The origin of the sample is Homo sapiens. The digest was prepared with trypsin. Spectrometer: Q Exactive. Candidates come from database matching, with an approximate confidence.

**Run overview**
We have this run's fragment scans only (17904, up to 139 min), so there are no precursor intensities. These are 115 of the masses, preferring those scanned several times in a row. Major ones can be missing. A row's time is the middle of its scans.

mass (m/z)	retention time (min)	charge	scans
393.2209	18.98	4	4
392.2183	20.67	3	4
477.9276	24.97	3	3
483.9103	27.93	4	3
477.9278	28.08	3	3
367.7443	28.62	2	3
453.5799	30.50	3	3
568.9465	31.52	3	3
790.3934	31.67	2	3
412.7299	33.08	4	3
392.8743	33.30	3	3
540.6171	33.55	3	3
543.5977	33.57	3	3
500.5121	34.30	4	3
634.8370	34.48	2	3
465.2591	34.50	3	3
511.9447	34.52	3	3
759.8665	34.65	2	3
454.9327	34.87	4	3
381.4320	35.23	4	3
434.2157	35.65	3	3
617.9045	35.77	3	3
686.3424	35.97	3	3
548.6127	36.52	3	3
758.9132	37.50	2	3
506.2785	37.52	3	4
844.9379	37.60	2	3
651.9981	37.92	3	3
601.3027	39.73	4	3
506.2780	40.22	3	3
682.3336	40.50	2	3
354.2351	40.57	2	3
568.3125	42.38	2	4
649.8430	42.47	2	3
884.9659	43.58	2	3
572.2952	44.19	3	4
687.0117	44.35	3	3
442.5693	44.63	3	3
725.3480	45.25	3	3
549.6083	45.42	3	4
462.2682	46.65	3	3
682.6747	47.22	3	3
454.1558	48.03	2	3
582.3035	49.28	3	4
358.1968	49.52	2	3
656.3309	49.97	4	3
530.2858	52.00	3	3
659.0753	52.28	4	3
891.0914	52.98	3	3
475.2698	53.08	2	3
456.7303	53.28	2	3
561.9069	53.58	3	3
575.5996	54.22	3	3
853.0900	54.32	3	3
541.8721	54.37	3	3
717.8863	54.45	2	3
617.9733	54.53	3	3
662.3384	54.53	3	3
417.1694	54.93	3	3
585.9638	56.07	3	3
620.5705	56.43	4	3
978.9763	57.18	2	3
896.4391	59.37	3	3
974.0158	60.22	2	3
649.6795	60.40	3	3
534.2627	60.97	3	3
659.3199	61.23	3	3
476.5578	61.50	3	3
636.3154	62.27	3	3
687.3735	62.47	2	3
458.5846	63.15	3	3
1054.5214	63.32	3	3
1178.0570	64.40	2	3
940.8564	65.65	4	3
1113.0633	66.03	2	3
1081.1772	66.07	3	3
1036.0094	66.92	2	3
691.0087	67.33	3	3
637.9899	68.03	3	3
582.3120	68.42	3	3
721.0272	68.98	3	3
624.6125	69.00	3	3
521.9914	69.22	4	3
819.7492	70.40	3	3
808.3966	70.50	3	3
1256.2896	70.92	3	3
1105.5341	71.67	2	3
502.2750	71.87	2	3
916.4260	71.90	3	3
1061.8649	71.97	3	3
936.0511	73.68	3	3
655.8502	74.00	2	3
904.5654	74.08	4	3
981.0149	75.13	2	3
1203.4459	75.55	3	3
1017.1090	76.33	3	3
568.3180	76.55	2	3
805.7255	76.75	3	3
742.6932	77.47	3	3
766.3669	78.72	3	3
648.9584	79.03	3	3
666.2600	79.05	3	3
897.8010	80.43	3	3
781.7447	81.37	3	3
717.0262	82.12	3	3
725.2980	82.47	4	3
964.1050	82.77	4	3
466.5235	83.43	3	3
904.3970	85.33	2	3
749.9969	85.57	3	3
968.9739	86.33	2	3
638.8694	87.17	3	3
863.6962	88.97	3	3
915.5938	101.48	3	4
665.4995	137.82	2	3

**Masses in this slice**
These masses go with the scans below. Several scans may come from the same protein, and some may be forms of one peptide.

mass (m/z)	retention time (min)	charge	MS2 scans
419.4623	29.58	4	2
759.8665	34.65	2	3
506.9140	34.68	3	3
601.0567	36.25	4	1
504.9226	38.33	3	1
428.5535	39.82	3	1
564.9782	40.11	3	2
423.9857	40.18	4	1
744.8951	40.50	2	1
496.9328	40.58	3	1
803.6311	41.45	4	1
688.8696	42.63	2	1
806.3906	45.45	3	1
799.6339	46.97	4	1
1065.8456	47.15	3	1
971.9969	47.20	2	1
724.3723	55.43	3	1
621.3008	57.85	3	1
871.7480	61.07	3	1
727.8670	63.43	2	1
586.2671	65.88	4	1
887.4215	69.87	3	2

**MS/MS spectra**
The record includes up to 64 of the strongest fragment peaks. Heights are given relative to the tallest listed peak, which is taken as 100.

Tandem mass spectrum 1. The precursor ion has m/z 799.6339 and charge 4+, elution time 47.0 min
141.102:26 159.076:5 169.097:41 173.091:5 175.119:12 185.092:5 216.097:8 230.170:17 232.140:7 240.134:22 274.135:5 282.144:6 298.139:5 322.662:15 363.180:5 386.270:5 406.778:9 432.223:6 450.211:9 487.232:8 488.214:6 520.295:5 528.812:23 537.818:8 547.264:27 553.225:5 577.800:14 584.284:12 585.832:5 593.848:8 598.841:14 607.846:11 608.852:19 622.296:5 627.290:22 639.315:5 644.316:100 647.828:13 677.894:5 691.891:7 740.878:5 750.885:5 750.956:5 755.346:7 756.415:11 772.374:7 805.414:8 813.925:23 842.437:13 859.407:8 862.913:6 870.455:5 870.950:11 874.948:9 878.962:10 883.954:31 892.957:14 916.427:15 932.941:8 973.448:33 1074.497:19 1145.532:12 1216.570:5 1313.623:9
Peptide call: [TMT6plex]-RK[TMT6plex]S[Phospho]EDGTPAEDGTPAATGGSQPPSMGR
ID confidence: secure, 98%
From: Myb-binding protein 1A (MYBBP1A, Q9BQG0)
Fragment annotation: {"644.316": "y6", "169.097": "PA internal", "973.448": "y10", "547.264": "y5", "141.102": "PA-28 internal", "813.925": "b11-98(2+)", "528.812": "b5-98(2+)", "240.134": "PAA internal", "627.290": "y6-17", "1074.497": "y11", "230.170": "intact tag", "916.427": "y9", "322.662": "y6(2+)", "892.957": "b13-98(2+)", "577.800": "b5(2+)", "842.437": "b12-98(2+)", "647.828": "b7-18(2+)", "175.119": "y1", "1145.532": "y12", "607.846": "b7-98(2+)", "756.415": "b10-98(2+)", "1313.623": "y14", "450.211": "y4", "406.778": "b3-98(2+)", "932.941": "b13-18(2+)", "487.232": "y10(2+)", "859.407": "y8", "216.097": "SQ internal", "772.374": "y7", "691.891": "b9-98(2+)", "755.346": "y7-17", "232.140": "y2", "282.144": "PPS internal", "862.913": "b11(2+)", "386.270": "b1", "363.180": "y3", "274.135": "y5(2+)", "298.139": "PAE internal", "185.092": "PS internal", "740.878": "b9(2+)", "173.091": "AT internal", "1216.570": "y13", "159.076": "GT internal"}

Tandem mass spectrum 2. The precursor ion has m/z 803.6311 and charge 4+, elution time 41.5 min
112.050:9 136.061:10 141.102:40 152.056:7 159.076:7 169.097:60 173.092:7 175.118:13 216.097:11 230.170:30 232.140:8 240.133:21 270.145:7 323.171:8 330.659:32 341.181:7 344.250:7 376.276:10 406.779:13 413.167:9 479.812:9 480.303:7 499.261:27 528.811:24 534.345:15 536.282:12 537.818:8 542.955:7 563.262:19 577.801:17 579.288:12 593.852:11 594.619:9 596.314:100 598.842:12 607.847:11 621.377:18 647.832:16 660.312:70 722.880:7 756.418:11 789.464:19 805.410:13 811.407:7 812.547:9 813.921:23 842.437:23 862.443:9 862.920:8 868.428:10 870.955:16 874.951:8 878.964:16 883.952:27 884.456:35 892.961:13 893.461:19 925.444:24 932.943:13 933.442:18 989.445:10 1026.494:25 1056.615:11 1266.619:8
Relative to scan 1, the neutral mass is about 15.99 Da heavier. Shared peaks include that scan's b5(2+), b11(2+), y1 and y2. Moved by the same mass, divided by the ion's charge: that scan's y5 to 563.262, y6 to 660.312, y6(2+) to 330.659, y10 to 989.445.
Peptide call: [TMT6plex]-RK[TMT6plex]S[Phospho]EDGTPAEDGTPAATGGSQPPSM[Oxidation]GR
ID confidence: probable, 85%
Other candidates: something unlisted, outside chance, 15%
From: Myb-binding protein 1A (MYBBP1A, Q9BQG0)
Fragment annotation: {"596.314": "y6-64", "660.312": "y6", "330.659": "y6(2+)", "230.170": "intact tag", "499.261": "y5-64", "1026.494": "y11-64", "925.444": "y10-64", "528.811": "b5-98(2+)", "842.437": "b12-98(2+)", "813.921": "b11-98(2+)", "240.133": "PAA internal", "563.262": "y5", "893.461": "b13-98(2+) isotope", "933.442": "b13-17(2+)", "577.801": "b5(2+)", "647.832": "b7-18(2+)", "406.779": "b3-98(2+)", "932.943": "b13-18(2+)", "892.961": "b13-98(2+)", "175.118": "y1", "216.097": "TGG internal", "607.847": "b7-98(2+)", "756.418": "b10-98(2+)", "1056.615": "b5-98", "868.428": "y9-64", "989.445": "y10", "594.619": "b12(3+)", "812.547": "b3-98", "413.167": "PAED internal", "232.140": "y2", "862.920": "b11(2+)", "323.171": "QPP internal", "341.181": "TPAA internal", "811.407": "y8-64", "270.145": "TPA internal"}

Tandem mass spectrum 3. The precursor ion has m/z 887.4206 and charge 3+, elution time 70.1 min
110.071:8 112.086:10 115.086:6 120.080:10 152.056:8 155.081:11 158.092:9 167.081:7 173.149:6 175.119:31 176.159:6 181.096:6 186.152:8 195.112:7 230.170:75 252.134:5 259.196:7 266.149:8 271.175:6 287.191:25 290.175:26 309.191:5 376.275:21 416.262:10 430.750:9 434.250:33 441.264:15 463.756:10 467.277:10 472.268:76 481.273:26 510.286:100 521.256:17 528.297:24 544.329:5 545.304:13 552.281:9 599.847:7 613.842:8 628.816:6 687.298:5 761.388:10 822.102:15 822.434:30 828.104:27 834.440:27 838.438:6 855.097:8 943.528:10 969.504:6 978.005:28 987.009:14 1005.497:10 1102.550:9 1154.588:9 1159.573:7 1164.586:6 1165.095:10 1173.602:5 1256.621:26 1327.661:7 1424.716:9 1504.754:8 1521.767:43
Peptide call: [TMT6plex]-GPGS[Phospho]PPRT[Phospho]PPAPGPPSFEEQLR
ID confidence: secure, 99%
From: Ankyrin repeat domain-containing protein 13D (ANKRD13D, Q6ZTN6)
Fragment annotation: {"510.286": "b4-98", "230.170": "intact tag", "1521.767": "y14", "175.119": "y1", "978.005": "y18-98(2+)", "1256.621": "y11", "287.191": "b1", "521.256": "b8-98(2+)", "441.264": "b3", "545.304": "y4", "155.081": "PG internal", "1005.497": "y8", "416.262": "y3", "112.086": "imm(R-17)", "120.080": "imm(F)", "761.388": "y14(2+)", "1424.716": "y13", "158.092": "y1-17", "430.750": "b7-98(2+)", "1102.550": "y9", "266.149": "PPA internal", "1327.661": "y12", "195.112": "PP internal", "259.196": "a1", "1159.573": "y10", "271.175": "y2-17", "628.816": "y11(2+)", "252.134": "PGP internal", "687.298": "b5-18"}

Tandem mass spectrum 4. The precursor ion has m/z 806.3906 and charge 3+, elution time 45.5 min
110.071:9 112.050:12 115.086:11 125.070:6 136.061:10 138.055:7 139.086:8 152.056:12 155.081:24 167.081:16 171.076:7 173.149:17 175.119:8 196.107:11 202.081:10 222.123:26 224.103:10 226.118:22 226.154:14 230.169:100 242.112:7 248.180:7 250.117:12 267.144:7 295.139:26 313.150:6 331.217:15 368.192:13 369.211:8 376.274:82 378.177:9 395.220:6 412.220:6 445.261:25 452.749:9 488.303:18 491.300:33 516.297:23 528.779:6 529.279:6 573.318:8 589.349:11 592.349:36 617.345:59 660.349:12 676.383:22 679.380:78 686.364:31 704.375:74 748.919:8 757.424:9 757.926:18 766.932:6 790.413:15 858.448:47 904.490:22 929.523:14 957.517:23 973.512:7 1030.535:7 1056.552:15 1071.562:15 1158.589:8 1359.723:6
Peptide call: [TMT6plex]-TNATSPGVNSSTS[Phospho]PQSTDK[TMT6plex]
ID confidence: favoured, 80%
Other candidates: [TMT6plex]-TNATSPGVNSS[Phospho]TSPQSTDK[TMT6plex], outside chance, 10%; [TMT6plex]-TNATSPGVNSST[Phospho]SPQSTDK[TMT6plex], outside chance, 5%
From: SLIT-ROBO Rho GTPase-activating protein 2 (SRGAP2, O75044)
Fragment annotation under the best match: {"230.169": "intact tag", "376.274": "y1", "679.380": "y4", "704.375": "b5", "617.345": "b4", "858.448": "b7", "592.349": "y3", "491.300": "y2", "686.364": "b5-18", "295.139": "PQS-18 internal", "445.261": "b2", "155.081": "PG internal", "516.297": "b3", "957.517": "b8", "676.383": "a5", "904.490": "y6", "226.118": "PQ internal", "488.303": "a3", "331.217": "b1", "1071.562": "b9", "790.413": "y5-17", "929.523": "a8", "368.192": "PGVN internal", "589.349": "a4", "202.081": "NS internal", "224.103": "SPG-18 internal", "452.749": "y6(2+)", "1158.589": "b10", "242.112": "SPG internal", "973.512": "y7-98", "313.150": "PQS internal", "395.220": "y5-18(2+)"}

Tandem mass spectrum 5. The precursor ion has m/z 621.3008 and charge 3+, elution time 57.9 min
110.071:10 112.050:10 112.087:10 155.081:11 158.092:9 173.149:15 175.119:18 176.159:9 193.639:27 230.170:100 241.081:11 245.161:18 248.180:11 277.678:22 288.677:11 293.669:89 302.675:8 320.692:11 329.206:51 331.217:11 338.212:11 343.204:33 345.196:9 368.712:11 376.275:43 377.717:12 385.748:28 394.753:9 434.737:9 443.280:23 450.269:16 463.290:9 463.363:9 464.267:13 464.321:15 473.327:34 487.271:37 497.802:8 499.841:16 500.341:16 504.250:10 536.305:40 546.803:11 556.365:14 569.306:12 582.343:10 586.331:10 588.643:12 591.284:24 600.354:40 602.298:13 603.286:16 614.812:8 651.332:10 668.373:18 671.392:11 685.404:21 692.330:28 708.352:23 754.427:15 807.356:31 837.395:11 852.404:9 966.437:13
Peptide call: [TMT6plex]-RMS[Phospho]VIEEGDC[Carbamidomethyl]K[TMT6plex]
ID confidence: secure, 99%
From: Glycogen phosphorylase, brain form (PYGB, P11216)
Fragment annotation: {"230.170": "intact tag", "293.669": "b3-98(2+)", "376.275": "y1", "536.305": "y2", "343.204": "b4-98(2+)", "193.639": "b1(2+)", "708.352": "y4", "685.404": "b4-98", "464.267": "b6-98(2+)", "966.437": "y6", "588.643": "precursor-98(3+)", "837.395": "y5", "112.087": "imm(R-17)", "504.250": "b6-18(2+)", "586.331": "b3-98", "651.332": "y3", "614.812": "b9-98(2+)"}

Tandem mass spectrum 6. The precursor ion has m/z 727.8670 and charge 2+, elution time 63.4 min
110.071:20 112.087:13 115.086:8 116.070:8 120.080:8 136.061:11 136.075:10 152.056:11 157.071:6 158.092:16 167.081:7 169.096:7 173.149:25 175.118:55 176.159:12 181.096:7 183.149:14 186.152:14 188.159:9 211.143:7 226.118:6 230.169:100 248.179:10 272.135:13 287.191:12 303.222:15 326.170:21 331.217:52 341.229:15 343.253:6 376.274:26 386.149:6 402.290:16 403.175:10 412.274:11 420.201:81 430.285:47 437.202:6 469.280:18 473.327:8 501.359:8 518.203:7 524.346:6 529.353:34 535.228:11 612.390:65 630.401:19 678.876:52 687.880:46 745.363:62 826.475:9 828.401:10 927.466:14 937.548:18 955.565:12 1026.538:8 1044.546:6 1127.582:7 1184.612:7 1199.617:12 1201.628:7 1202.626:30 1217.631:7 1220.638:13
Peptide call: [TMT6plex]-TVVT[Phospho]PLDMNR
ID confidence: secure, 99%
From: DNA topoisomerase 2-binding protein 1 (TOPBP1, Q92547)
Fragment annotation: {"230.169": "intact tag", "420.201": "y3", "612.390": "b4-98", "745.363": "y6", "175.118": "y1", "678.876": "precursor-98(2+)", "331.217": "b1", "430.285": "b2", "529.353": "b3", "326.170": "PLD internal", "937.548": "b7-98", "158.092": "y1-17", "402.290": "a2", "303.222": "a1", "183.149": "PL-28 internal", "927.466": "y8-98", "272.135": "y2-17", "112.087": "imm(R-17)", "412.274": "b2-18", "535.228": "y4", "403.175": "y3-17", "828.401": "y7-98", "1026.538": "y9-98", "501.359": "a3", "211.143": "PL internal", "518.203": "y4-17"}

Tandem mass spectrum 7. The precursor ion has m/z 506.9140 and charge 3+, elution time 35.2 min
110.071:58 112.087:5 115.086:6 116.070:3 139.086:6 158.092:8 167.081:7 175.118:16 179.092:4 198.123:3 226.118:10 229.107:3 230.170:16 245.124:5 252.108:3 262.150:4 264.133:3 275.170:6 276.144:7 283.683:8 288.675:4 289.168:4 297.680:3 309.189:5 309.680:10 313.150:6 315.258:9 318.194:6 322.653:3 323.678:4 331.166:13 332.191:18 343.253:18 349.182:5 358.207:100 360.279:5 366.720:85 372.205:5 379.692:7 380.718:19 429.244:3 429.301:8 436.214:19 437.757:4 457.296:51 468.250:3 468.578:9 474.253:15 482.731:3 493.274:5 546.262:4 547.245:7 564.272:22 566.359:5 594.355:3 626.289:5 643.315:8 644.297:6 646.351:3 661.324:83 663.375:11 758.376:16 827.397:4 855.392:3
Peptide call: [TMT6plex]-LNHS[Phospho]PPQSSSR
ID confidence: secure, 99%
From: RNA-binding protein 26 (RBM26, Q5T8P6)
Fragment annotation: {"661.324": "y6", "110.071": "imm(H)", "457.296": "b2", "564.272": "y5", "380.718": "b5-98(2+)", "436.214": "y4", "332.191": "b4-98(2+)", "343.253": "b1", "758.376": "y7", "175.118": "y1", "230.170": "intact tag", "474.253": "precursor-98(3+)", "331.166": "y6(2+)", "663.375": "b4-98", "226.118": "PQ internal", "315.258": "a1", "429.301": "a2", "643.315": "y6-18", "158.092": "y1-17", "379.692": "y7(2+)", "547.245": "y5-17", "644.297": "y6-17", "313.150": "PQS internal", "566.359": "a3", "493.274": "b7-98(2+)", "245.124": "y2-17", "112.087": "imm(R-17)", "349.182": "y3", "546.262": "y5-18", "289.168": "b3-17(2+)", "827.397": "y8-98", "288.675": "b3-18(2+)", "262.150": "y2", "429.244": "b6-98(2+)", "297.680": "b3(2+)", "594.355": "b3", "198.123": "PQ-28 internal", "482.731": "y9-98(2+)", "252.108": "NH internal", "322.653": "y6-17(2+)"}

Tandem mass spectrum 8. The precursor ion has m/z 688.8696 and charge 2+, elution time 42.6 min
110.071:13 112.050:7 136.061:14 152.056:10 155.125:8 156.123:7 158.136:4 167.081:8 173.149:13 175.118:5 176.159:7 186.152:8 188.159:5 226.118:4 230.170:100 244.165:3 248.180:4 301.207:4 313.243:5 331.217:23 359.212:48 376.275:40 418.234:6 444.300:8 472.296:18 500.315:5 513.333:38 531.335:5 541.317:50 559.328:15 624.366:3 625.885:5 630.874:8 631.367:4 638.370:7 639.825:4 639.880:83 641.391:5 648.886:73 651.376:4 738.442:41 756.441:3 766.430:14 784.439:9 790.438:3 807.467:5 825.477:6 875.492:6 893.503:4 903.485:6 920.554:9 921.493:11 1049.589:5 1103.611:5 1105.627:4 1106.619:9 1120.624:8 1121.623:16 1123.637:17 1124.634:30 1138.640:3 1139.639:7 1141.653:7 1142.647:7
Peptide call: [TMT6plex]-ELS[Phospho]PQHK[TMT6plex]
ID confidence: secure, 99%
From: Leucine zipper protein 1 (LUZP1, Q86V48)
Fragment annotation: {"230.170": "intact tag", "639.880": "precursor-98(2+)", "541.317": "b3-98", "359.212": "b1", "738.442": "y4", "376.275": "y1", "513.333": "y2", "331.217": "a1", "472.296": "b2", "766.430": "b5-98", "110.071": "imm(H)", "920.554": "y6-98", "444.300": "a2", "638.370": "b4-98", "903.485": "b6-98", "807.467": "y5-98", "641.391": "y3", "226.118": "PQ internal", "624.366": "y3-17"}

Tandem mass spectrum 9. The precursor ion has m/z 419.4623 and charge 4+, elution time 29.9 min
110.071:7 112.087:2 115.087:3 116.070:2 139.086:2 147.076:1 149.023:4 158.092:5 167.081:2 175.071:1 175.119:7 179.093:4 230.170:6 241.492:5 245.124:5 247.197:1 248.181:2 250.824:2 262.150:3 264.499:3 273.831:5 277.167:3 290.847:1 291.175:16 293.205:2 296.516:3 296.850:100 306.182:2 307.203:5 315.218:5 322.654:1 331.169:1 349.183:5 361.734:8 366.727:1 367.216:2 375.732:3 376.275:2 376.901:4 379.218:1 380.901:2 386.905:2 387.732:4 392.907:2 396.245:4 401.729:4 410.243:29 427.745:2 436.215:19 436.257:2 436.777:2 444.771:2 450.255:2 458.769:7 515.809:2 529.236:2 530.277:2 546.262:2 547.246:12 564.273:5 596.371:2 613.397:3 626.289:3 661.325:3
Relative to scan 7, the neutral mass is about 156.10 Da heavier. Recurring here: that scan's y1, y2, y3, y4, y5, y6 and y6(2+). Moved by the same mass, divided by the ion's charge: scan 7's b2 to 613.397 (b3 here), b3(2+) to 375.732 (b4(2+) here).
Peptide call: [TMT6plex]-RLNHS[Phospho]PPQSSSR
ID confidence: secure, 99%
From: RNA-binding protein 26 (RBM26, Q5T8P6)
Fragment annotation: {"410.243": "b5-98(2+)", "436.215": "y4", "547.246": "y5-17", "458.769": "b6-98(2+)", "175.119": "y1", "110.071": "imm(H)", "230.170": "intact tag", "158.092": "y1-17", "349.183": "y3", "307.203": "b3(2+)", "245.124": "y2-17", "564.273": "y5", "613.397": "b3", "262.150": "y2", "375.732": "b4(2+)", "661.325": "y6", "596.371": "b3-17", "250.824": "b4(3+)", "546.262": "y5-18", "112.087": "imm(R-17)", "367.216": "b4-17(2+)", "331.169": "y6(2+)", "366.727": "b4-18(2+)", "322.654": "y6-17(2+)"}

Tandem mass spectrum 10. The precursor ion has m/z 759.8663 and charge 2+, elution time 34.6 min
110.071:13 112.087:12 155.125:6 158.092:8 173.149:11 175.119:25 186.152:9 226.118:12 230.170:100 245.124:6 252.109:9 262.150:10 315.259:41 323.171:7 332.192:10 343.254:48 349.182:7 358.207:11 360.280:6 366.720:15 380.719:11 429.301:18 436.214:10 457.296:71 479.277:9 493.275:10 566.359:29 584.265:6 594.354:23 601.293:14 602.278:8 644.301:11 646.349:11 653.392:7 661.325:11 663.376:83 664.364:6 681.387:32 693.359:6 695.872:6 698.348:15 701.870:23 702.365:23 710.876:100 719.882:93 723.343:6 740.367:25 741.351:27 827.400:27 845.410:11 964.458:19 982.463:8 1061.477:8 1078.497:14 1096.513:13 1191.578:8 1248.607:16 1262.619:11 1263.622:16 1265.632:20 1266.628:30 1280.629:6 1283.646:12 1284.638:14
Same neutral mass as scan 7, at another charge. Recurring here: scan 7's b1, b2, b3, y1, y2, y3, y4 and y6.
Peptide call: [TMT6plex]-LNHS[Phospho]PPQSSSR
ID confidence: secure, 99%
From: RNA-binding protein 26 (RBM26, Q5T8P6)
Fragment annotation: {"230.170": "intact tag", "710.876": "precursor-98(2+)", "663.376": "b4-98", "457.296": "b2", "343.254": "b1", "315.259": "a1", "566.359": "a3", "741.351": "y7-17", "827.400": "y8-98", "175.119": "y1", "740.367": "y7-18", "594.354": "b3", "964.458": "y9-98", "429.301": "a2", "1078.497": "y10-98", "110.071": "imm(H)", "112.087": "imm(R-17)", "226.118": "PQ internal", "380.719": "b5-98(2+)", "661.325": "y6", "644.301": "y6-17", "493.275": "b7-98(2+)", "262.150": "y2", "436.214": "y4", "252.109": "NH internal", "158.092": "y1-17", "323.171": "PPQ internal", "349.182": "y3", "245.124": "y2-17", "584.265": "PPQSSS internal"}

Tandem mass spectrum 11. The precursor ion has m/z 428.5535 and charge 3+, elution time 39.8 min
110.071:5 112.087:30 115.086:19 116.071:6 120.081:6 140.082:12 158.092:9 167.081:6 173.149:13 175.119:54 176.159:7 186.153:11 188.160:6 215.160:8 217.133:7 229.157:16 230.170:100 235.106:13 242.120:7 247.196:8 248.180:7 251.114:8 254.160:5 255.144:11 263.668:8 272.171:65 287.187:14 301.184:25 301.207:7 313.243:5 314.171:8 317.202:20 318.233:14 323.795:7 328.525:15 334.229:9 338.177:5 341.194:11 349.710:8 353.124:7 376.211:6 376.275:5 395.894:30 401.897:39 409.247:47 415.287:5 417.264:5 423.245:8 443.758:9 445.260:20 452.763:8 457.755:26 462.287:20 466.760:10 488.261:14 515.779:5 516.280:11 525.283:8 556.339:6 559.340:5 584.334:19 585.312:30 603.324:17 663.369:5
Peptide call: [TMT6plex]-SQRPFS[Phospho]PR
ID confidence: secure, 99%
From: Leucine zipper protein 1 (LUZP1, Q86V48)
Fragment annotation: {"230.170": "intact tag", "272.171": "y2", "175.119": "y1", "585.312": "y5-98", "395.894": "precursor-98(3+)", "112.087": "imm(R-17)", "457.755": "b6-98(2+)", "301.184": "b3(2+)", "317.202": "b1", "445.260": "b2", "584.334": "b3-17", "488.261": "y4-98", "255.144": "y2-17", "341.194": "y3-98", "158.092": "y1-17", "423.245": "b5(2+)", "349.710": "b4(2+)", "120.081": "imm(F)", "254.160": "y2-18", "417.264": "a2"}

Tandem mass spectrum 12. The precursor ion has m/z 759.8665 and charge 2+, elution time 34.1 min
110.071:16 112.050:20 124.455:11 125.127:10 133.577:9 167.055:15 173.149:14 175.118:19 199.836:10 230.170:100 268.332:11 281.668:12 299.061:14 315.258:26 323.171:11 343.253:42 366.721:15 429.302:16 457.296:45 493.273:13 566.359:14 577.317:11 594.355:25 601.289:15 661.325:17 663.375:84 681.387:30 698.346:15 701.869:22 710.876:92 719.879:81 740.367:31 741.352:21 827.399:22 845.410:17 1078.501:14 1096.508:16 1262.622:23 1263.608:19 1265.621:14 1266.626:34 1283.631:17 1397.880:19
Peptide call: [TMT6plex]-LNHSPPQSSS[Phospho]R
ID confidence: outside chance, 30%
Other candidates: [TMT6plex]-LNHS[Phospho]PPQSSSR, outside chance, 25%; [TMT6plex]-LNHSPPQSS[Phospho]SR, outside chance, 20%; [TMT6plex]-LNHSPPQS[Phospho]SSR, outside chance, 20%
From: RNA-binding protein 26 (RBM26, Q5T8P6)
Fragment annotation under the best match: {"230.170": "intact tag", "710.876": "precursor-98(2+)", "663.375": "b4-18", "457.296": "b2", "343.253": "b1", "740.367": "y7-98", "681.387": "b4", "315.258": "a1", "594.355": "b3", "827.399": "y8-98", "175.118": "y1", "429.302": "a2", "110.071": "imm(H)", "1078.501": "y10-98", "566.359": "a3", "493.273": "b7-18(2+)", "323.171": "PPQ internal"}

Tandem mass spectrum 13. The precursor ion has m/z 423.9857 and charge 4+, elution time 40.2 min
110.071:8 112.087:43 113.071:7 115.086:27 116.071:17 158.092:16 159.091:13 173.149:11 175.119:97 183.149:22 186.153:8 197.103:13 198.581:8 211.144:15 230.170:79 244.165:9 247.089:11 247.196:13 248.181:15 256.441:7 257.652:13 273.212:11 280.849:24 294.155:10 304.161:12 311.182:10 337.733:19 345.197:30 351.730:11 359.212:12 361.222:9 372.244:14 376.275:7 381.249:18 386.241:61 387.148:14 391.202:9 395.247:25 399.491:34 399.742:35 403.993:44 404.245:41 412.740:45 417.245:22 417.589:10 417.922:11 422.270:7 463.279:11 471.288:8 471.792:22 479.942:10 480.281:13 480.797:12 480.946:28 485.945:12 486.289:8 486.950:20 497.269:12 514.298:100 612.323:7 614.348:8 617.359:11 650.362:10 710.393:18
Peptide call: [TMT6plex]-DK[TMT6plex]S[Phospho]PGRPLER
ID confidence: secure, 99%
From: Citron Rho-interacting kinase (CIT, O14578)
Fragment annotation: {"514.298": "y4", "175.119": "y1", "230.170": "intact tag", "386.241": "b3-98(2+)", "412.740": "y7(2+)", "112.087": "imm(R-17)", "399.742": "precursor-98(4+) isotope", "399.491": "precursor-98(4+)", "345.197": "b1", "417.245": "y3", "710.393": "y6-17", "158.092": "y1-17", "257.652": "y4(2+)", "497.269": "y4-17", "304.161": "y2", "351.730": "b2(2+)", "463.279": "b5-98(2+)", "311.182": "PGR internal", "650.362": "PGRPLE internal"}

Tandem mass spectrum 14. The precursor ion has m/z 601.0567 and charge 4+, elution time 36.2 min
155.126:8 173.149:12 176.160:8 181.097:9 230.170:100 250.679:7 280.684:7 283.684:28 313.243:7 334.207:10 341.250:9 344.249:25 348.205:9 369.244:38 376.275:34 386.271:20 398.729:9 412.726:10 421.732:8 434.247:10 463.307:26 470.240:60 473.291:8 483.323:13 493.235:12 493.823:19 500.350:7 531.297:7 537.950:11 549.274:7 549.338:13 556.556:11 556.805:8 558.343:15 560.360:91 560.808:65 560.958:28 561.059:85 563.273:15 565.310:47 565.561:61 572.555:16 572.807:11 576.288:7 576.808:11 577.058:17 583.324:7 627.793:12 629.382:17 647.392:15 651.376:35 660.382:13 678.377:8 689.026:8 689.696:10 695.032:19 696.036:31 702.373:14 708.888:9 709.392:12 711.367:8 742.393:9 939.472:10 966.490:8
Peptide call: [TMT6plex]-ESPAAGPRY[Phospho]SEEGLSPSK[TMT6plex] at M+1
ID confidence: uncertain, 40%
Other candidates: something unlisted, uncertain, 60%
Fragment annotation: {"230.170": "intact tag", "560.360": "y3", "376.275": "y1", "463.307": "y2", "629.382": "y4-18", "647.392": "y4", "572.807": "y9-18(2+)", "742.393": "b6", "280.684": "y3(2+)"}

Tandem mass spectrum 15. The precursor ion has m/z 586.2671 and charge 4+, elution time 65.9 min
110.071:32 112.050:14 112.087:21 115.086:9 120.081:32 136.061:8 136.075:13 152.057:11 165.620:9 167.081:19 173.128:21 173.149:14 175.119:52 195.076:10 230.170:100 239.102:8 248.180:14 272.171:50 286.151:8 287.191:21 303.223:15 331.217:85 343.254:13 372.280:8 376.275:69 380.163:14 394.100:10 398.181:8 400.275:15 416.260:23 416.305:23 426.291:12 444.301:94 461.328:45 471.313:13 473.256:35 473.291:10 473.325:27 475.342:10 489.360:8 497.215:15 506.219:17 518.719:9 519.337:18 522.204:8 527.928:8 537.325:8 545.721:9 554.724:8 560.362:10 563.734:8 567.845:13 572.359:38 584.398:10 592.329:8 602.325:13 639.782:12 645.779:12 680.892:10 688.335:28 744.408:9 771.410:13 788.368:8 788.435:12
Peptide call: not identified

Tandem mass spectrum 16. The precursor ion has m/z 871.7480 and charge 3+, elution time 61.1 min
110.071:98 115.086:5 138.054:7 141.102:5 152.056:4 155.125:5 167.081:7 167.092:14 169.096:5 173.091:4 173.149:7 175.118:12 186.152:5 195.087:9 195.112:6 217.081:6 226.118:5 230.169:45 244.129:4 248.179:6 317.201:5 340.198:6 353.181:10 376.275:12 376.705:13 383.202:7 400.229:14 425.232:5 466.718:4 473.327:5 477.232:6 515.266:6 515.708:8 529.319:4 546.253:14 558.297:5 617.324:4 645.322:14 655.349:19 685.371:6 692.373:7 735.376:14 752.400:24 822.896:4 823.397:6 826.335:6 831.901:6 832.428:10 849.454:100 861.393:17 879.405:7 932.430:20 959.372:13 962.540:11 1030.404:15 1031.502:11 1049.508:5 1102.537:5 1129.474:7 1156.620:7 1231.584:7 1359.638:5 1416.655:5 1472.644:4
Peptide call: [TMT6plex]-SC[Carbamidomethyl]S[Phospho]VTDAVAEQGHLPPPSAPAGR
ID confidence: secure, 98%
From: E3 ubiquitin-protein ligase NEDD4-like (NEDD4L, Q96PU5)
Fragment annotation: {"849.454": "y9", "110.071": "imm(H)", "230.169": "intact tag", "752.400": "y8", "932.430": "b7-98", "655.349": "y7", "861.393": "b6-98", "1030.404": "b7", "400.229": "y4", "546.253": "b3-98", "167.092": "GH-28 internal", "735.376": "y8-17", "645.322": "b4-98", "959.372": "b6", "376.705": "y8(2+)", "175.118": "y1", "962.540": "y10", "1031.502": "b8-98", "353.181": "PPSA internal", "832.428": "y9-17", "195.087": "GH internal", "1129.474": "b8", "1231.584": "b10-98", "383.202": "y4-17", "1156.620": "y12", "195.112": "PP internal", "477.232": "b2", "826.335": "b5-18", "217.081": "TD internal", "558.297": "y6", "1102.537": "b9-98", "317.201": "b1", "425.232": "y9(2+)", "226.118": "PAG internal", "1359.638": "b11-98", "1416.655": "b12-98", "169.096": "AP internal", "141.102": "AP-28 internal"}

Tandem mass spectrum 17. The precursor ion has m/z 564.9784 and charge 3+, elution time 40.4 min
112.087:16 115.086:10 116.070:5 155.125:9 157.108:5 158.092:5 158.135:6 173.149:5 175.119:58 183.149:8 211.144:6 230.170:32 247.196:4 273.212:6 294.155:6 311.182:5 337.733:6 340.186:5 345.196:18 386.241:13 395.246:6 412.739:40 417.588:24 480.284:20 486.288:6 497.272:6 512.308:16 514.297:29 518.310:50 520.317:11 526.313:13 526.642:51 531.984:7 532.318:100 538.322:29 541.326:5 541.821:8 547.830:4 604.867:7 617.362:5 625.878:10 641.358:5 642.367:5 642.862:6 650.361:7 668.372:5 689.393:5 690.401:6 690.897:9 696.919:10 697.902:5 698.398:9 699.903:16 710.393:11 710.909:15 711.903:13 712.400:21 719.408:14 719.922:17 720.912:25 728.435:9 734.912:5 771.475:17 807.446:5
The same neutral mass as scan 13, at another charge and at about the same time. Shared peaks include scan 13's b1, y1, y4 and y7(2+).
Peptide call: [TMT6plex]-DK[TMT6plex]S[Phospho]PGRPLER
ID confidence: probable, 90%
From: Citron Rho-interacting kinase (CIT, O14578)
Fragment annotation: {"532.318": "precursor-98(3+)", "175.119": "y1", "412.739": "y7(2+)", "230.170": "intact tag", "514.297": "y4", "345.196": "b1", "771.475": "b3-98", "112.087": "imm(R-17)", "710.909": "b9-98(2+)", "386.241": "b3-98(2+)", "710.393": "y6-17", "625.878": "y9-98(2+)", "650.361": "PGRPLE internal", "497.272": "y4-17", "807.446": "y7-17", "340.186": "PLE internal", "158.092": "y1-17", "311.182": "PGR internal", "157.108": "y1-18", "541.326": "b6-98(2+)"}

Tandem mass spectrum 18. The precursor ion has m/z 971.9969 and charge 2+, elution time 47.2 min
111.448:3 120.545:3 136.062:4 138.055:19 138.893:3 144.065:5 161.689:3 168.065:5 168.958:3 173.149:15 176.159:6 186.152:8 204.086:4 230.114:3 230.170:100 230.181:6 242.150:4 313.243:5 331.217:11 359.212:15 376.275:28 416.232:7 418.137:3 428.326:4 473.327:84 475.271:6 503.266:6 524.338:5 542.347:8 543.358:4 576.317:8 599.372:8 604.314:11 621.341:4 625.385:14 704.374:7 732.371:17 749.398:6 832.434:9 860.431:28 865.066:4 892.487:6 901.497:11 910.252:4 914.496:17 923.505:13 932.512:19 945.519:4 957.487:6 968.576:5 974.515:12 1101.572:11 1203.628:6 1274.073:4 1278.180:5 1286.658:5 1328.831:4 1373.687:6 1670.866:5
Peptide call: [TMT6plex]-EGSTQQLQTTS[Phospho]PK[TMT6plex]
ID confidence: probable, 90%
From: RNA-binding protein 26 (RBM26, Q5T8P6)
Fragment annotation: {"230.170": "intact tag", "473.327": "y2", "860.431": "b6", "376.275": "y1", "732.371": "b5", "359.212": "b1", "1101.572": "b8", "331.217": "a1", "604.314": "b4", "832.434": "a6", "576.317": "a4", "542.347": "y3-98", "704.374": "a5", "416.232": "b2", "503.266": "b3", "475.271": "a3"}

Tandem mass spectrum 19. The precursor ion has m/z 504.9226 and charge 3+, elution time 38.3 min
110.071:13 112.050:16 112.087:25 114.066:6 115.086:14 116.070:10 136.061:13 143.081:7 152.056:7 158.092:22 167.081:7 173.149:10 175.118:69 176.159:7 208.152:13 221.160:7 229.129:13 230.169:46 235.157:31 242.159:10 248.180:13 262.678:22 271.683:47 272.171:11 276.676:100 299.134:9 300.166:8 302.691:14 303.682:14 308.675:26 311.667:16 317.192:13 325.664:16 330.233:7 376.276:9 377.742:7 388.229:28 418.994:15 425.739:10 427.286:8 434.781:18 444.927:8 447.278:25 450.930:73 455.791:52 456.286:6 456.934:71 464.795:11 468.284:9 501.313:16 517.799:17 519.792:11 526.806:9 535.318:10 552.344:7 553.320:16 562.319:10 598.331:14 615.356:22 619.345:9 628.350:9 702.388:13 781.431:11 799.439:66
Peptide call: [TMT6plex]-M[Oxidation]RT[Phospho]PSNLAAAR
ID confidence: secure, 99%
From: Protein polybromo-1 (PBRM1, Q86U86)
Fragment annotation: {"175.118": "y1", "799.439": "y8", "230.169": "intact tag", "388.229": "y4", "308.675": "b3-98(2+)", "112.087": "imm(R-17)", "158.092": "y1-17", "615.356": "y6", "501.313": "y5", "598.331": "y6-17", "317.192": "y3", "702.388": "y7", "229.129": "y2-17", "781.431": "y8-18", "519.792": "y10-98(2+)", "299.134": "PSN internal", "300.166": "y3-17"}

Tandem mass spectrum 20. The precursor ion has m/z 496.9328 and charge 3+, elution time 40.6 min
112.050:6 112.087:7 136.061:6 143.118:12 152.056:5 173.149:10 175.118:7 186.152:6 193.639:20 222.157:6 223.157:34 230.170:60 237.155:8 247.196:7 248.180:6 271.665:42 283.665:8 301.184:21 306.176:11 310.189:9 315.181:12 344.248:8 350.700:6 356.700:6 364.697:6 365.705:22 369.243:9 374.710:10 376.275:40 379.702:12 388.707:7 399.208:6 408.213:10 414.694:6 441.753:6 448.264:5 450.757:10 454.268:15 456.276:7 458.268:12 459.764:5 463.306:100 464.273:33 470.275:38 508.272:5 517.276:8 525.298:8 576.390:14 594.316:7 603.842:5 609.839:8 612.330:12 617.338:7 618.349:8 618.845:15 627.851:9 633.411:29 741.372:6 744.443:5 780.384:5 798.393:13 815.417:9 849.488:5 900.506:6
Peptide call: [TMT6plex]-RSS[Phospho]SEGLSK[TMT6plex]
ID confidence: probable, 95%
From: Leucine zipper protein 1 (LUZP1, Q86V48)
Fragment annotation: {"463.306": "y2", "230.170": "intact tag", "271.665": "b3-98(2+)", "376.275": "y1", "464.273": "precursor-98(3+)", "633.411": "y4", "193.639": "b1(2+)", "576.390": "y3", "379.702": "b5-98(2+)", "315.181": "b4-98(2+)", "408.213": "b6-98(2+)", "815.417": "b6-98", "237.155": "b2(2+)", "112.087": "imm(R-17)", "456.276": "b2-17", "744.443": "y5-18", "849.488": "y6", "508.272": "b8-98(2+)"}

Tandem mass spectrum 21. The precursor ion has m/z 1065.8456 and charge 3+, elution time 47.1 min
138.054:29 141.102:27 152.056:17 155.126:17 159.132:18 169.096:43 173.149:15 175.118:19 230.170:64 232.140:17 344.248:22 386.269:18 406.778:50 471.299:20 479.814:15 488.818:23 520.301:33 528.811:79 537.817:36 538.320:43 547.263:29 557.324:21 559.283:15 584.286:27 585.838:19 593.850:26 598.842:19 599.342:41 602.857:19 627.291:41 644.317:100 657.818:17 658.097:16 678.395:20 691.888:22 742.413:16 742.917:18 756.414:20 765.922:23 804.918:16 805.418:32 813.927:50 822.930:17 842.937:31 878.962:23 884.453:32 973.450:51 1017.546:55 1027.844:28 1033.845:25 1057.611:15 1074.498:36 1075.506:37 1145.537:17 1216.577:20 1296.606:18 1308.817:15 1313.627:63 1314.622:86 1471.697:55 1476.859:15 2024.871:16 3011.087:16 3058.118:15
Same neutral mass as scan 1, at another charge and at about the same time. Recurring here: scan 1's y2, y5, y6, y10, y11, y12, y13 and y14.
Peptide call: [TMT6plex]-RK[TMT6plex]S[Phospho]EDGTPAEDGTPAATGGSQPPSMGR
ID confidence: secure, 99%
From: Myb-binding protein 1A (MYBBP1A, Q9BQG0)
Fragment annotation: {"644.317": "y6", "1314.622": "y14 isotope", "528.811": "b5-98(2+)", "230.170": "intact tag", "1313.627": "y14", "1471.697": "y16", "973.450": "y10", "406.778": "b3-98(2+)", "813.927": "b11-98(2+)", "169.096": "PA internal", "627.291": "y6-17", "1075.506": "y11 isotope", "1074.498": "y11", "547.263": "y5", "141.102": "PA-28 internal", "691.888": "b9-98(2+)", "557.324": "b6-98(2+)", "471.299": "b4-98(2+)", "756.414": "b10-98(2+)", "1216.577": "y13", "175.118": "y1", "1296.606": "y14-17", "386.269": "b1", "232.140": "y2", "1145.537": "y12", "2024.871": "y22-17"}

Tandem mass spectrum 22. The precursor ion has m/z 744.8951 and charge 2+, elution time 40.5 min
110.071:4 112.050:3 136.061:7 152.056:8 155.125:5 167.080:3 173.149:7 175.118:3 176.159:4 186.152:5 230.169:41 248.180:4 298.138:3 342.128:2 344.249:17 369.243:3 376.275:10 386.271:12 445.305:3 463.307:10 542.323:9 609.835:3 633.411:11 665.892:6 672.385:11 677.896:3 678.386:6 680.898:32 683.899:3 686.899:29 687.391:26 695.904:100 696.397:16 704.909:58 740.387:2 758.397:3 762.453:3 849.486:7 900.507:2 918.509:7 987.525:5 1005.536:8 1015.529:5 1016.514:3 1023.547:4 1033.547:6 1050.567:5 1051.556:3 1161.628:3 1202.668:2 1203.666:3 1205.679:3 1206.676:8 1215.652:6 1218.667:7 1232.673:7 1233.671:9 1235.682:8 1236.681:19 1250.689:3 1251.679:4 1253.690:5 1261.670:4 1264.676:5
The same neutral mass as scan 20, at another charge and at about the same time. Shared peaks include that scan's y1, y2, y4 and y6.
Peptide call: [TMT6plex]-RSS[Phospho]SEGLSK[TMT6plex]
ID confidence: probable, 85%
Other candidates: [TMT6plex]-RS[Phospho]SSEGLSK[TMT6plex], outside chance, 10%
From: Leucine zipper protein 1 (LUZP1, Q86V48)
Fragment annotation under the best match: {"695.904": "precursor-98(2+)", "230.169": "intact tag", "386.271": "b1", "633.411": "y4", "376.275": "y1", "463.307": "y2", "542.323": "b3-98", "1005.536": "y8-98", "849.486": "y6", "918.509": "y7-98", "1015.529": "b8-98", "758.397": "b5-98", "445.305": "a2", "762.453": "y5"}

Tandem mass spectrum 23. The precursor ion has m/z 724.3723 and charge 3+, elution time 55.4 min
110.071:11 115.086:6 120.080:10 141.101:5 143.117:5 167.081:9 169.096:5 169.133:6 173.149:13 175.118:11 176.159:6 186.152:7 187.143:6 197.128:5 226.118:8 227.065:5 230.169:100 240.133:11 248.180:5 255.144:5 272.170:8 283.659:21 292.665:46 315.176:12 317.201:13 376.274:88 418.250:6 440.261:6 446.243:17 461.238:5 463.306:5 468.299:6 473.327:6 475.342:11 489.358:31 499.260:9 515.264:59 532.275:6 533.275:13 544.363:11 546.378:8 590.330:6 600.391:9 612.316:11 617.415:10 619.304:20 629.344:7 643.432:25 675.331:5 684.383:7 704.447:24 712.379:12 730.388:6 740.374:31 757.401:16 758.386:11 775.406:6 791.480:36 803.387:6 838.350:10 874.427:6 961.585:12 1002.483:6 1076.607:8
Peptide call: none found

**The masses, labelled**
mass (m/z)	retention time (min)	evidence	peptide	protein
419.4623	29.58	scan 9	[TMT6plex]-RLNHS[Phospho]PPQSSSR	RBM26
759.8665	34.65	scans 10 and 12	[TMT6plex]-LNHS[Phospho]PPQSSSR	RBM26
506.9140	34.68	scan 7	[TMT6plex]-LNHS[Phospho]PPQSSSR	RBM26
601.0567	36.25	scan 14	[TMT6plex]-ESPAAGPRY[Phospho]SEEGLSPSK[TMT6plex] at M+1 (only a guess)	-
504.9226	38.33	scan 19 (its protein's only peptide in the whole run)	[TMT6plex]-M[Oxidation]RT[Phospho]PSNLAAAR	PBRM1 (rests on one peptide)
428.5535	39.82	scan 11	[TMT6plex]-SQRPFS[Phospho]PR	LUZP1
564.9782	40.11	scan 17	[TMT6plex]-DK[TMT6plex]S[Phospho]PGRPLER	CIT
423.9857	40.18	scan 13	[TMT6plex]-DK[TMT6plex]S[Phospho]PGRPLER	CIT
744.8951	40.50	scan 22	[TMT6plex]-RSS[Phospho]SEGLSK[TMT6plex] (site uncertain)	LUZP1
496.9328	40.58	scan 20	[TMT6plex]-RSS[Phospho]SEGLSK[TMT6plex]	LUZP1
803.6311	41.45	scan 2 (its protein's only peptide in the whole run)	[TMT6plex]-RK[TMT6plex]S[Phospho]EDGTPAEDGTPAATGGSQPPSM[Oxidation]GR	MYBBP1A (rests on one peptide)
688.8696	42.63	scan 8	[TMT6plex]-ELS[Phospho]PQHK[TMT6plex]	LUZP1
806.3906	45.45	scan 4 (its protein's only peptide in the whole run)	[TMT6plex]-TNATSPGVNSSTS[Phospho]PQSTDK[TMT6plex] (site uncertain)	SRGAP2 (rests on one peptide)
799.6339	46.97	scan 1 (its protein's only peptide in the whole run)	[TMT6plex]-RK[TMT6plex]S[Phospho]EDGTPAEDGTPAATGGSQPPSMGR	MYBBP1A (rests on one peptide)
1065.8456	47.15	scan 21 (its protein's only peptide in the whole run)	[TMT6plex]-RK[TMT6plex]S[Phospho]EDGTPAEDGTPAATGGSQPPSMGR	MYBBP1A (rests on one peptide)
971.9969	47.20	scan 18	[TMT6plex]-EGSTQQLQTTS[Phospho]PK[TMT6plex]	RBM26
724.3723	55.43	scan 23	unlabelled	-
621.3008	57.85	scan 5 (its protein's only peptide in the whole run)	[TMT6plex]-RMS[Phospho]VIEEGDC[Carbamidomethyl]K[TMT6plex]	PYGB (rests on one peptide)
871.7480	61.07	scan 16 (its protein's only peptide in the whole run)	[TMT6plex]-SC[Carbamidomethyl]S[Phospho]VTDAVAEQGHLPPPSAPAGR	NEDD4L (rests on one peptide)
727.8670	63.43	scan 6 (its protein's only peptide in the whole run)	[TMT6plex]-TVVT[Phospho]PLDMNR	TOPBP1 (rests on one peptide)
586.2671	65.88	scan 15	unlabelled	-
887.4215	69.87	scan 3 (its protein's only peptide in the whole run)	[TMT6plex]-GPGS[Phospho]PPRT[Phospho]PPAPGPPSFEEQLR	ANKRD13D (rests on one peptide)

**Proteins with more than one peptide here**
- Scans 7, 9, 10, 12 and 18: 3 peptides of RNA-binding protein 26 (RBM26, Q5T8P6). These scans cover residues 123-134 and 606-618 of its 1007 residues.
- Scans 8, 11, 20 and 22: 3 peptides of Leucine zipper protein 1 (LUZP1, Q86V48). These scans cover residues 392-398, 572-580 and 740-747 of its 1076 residues.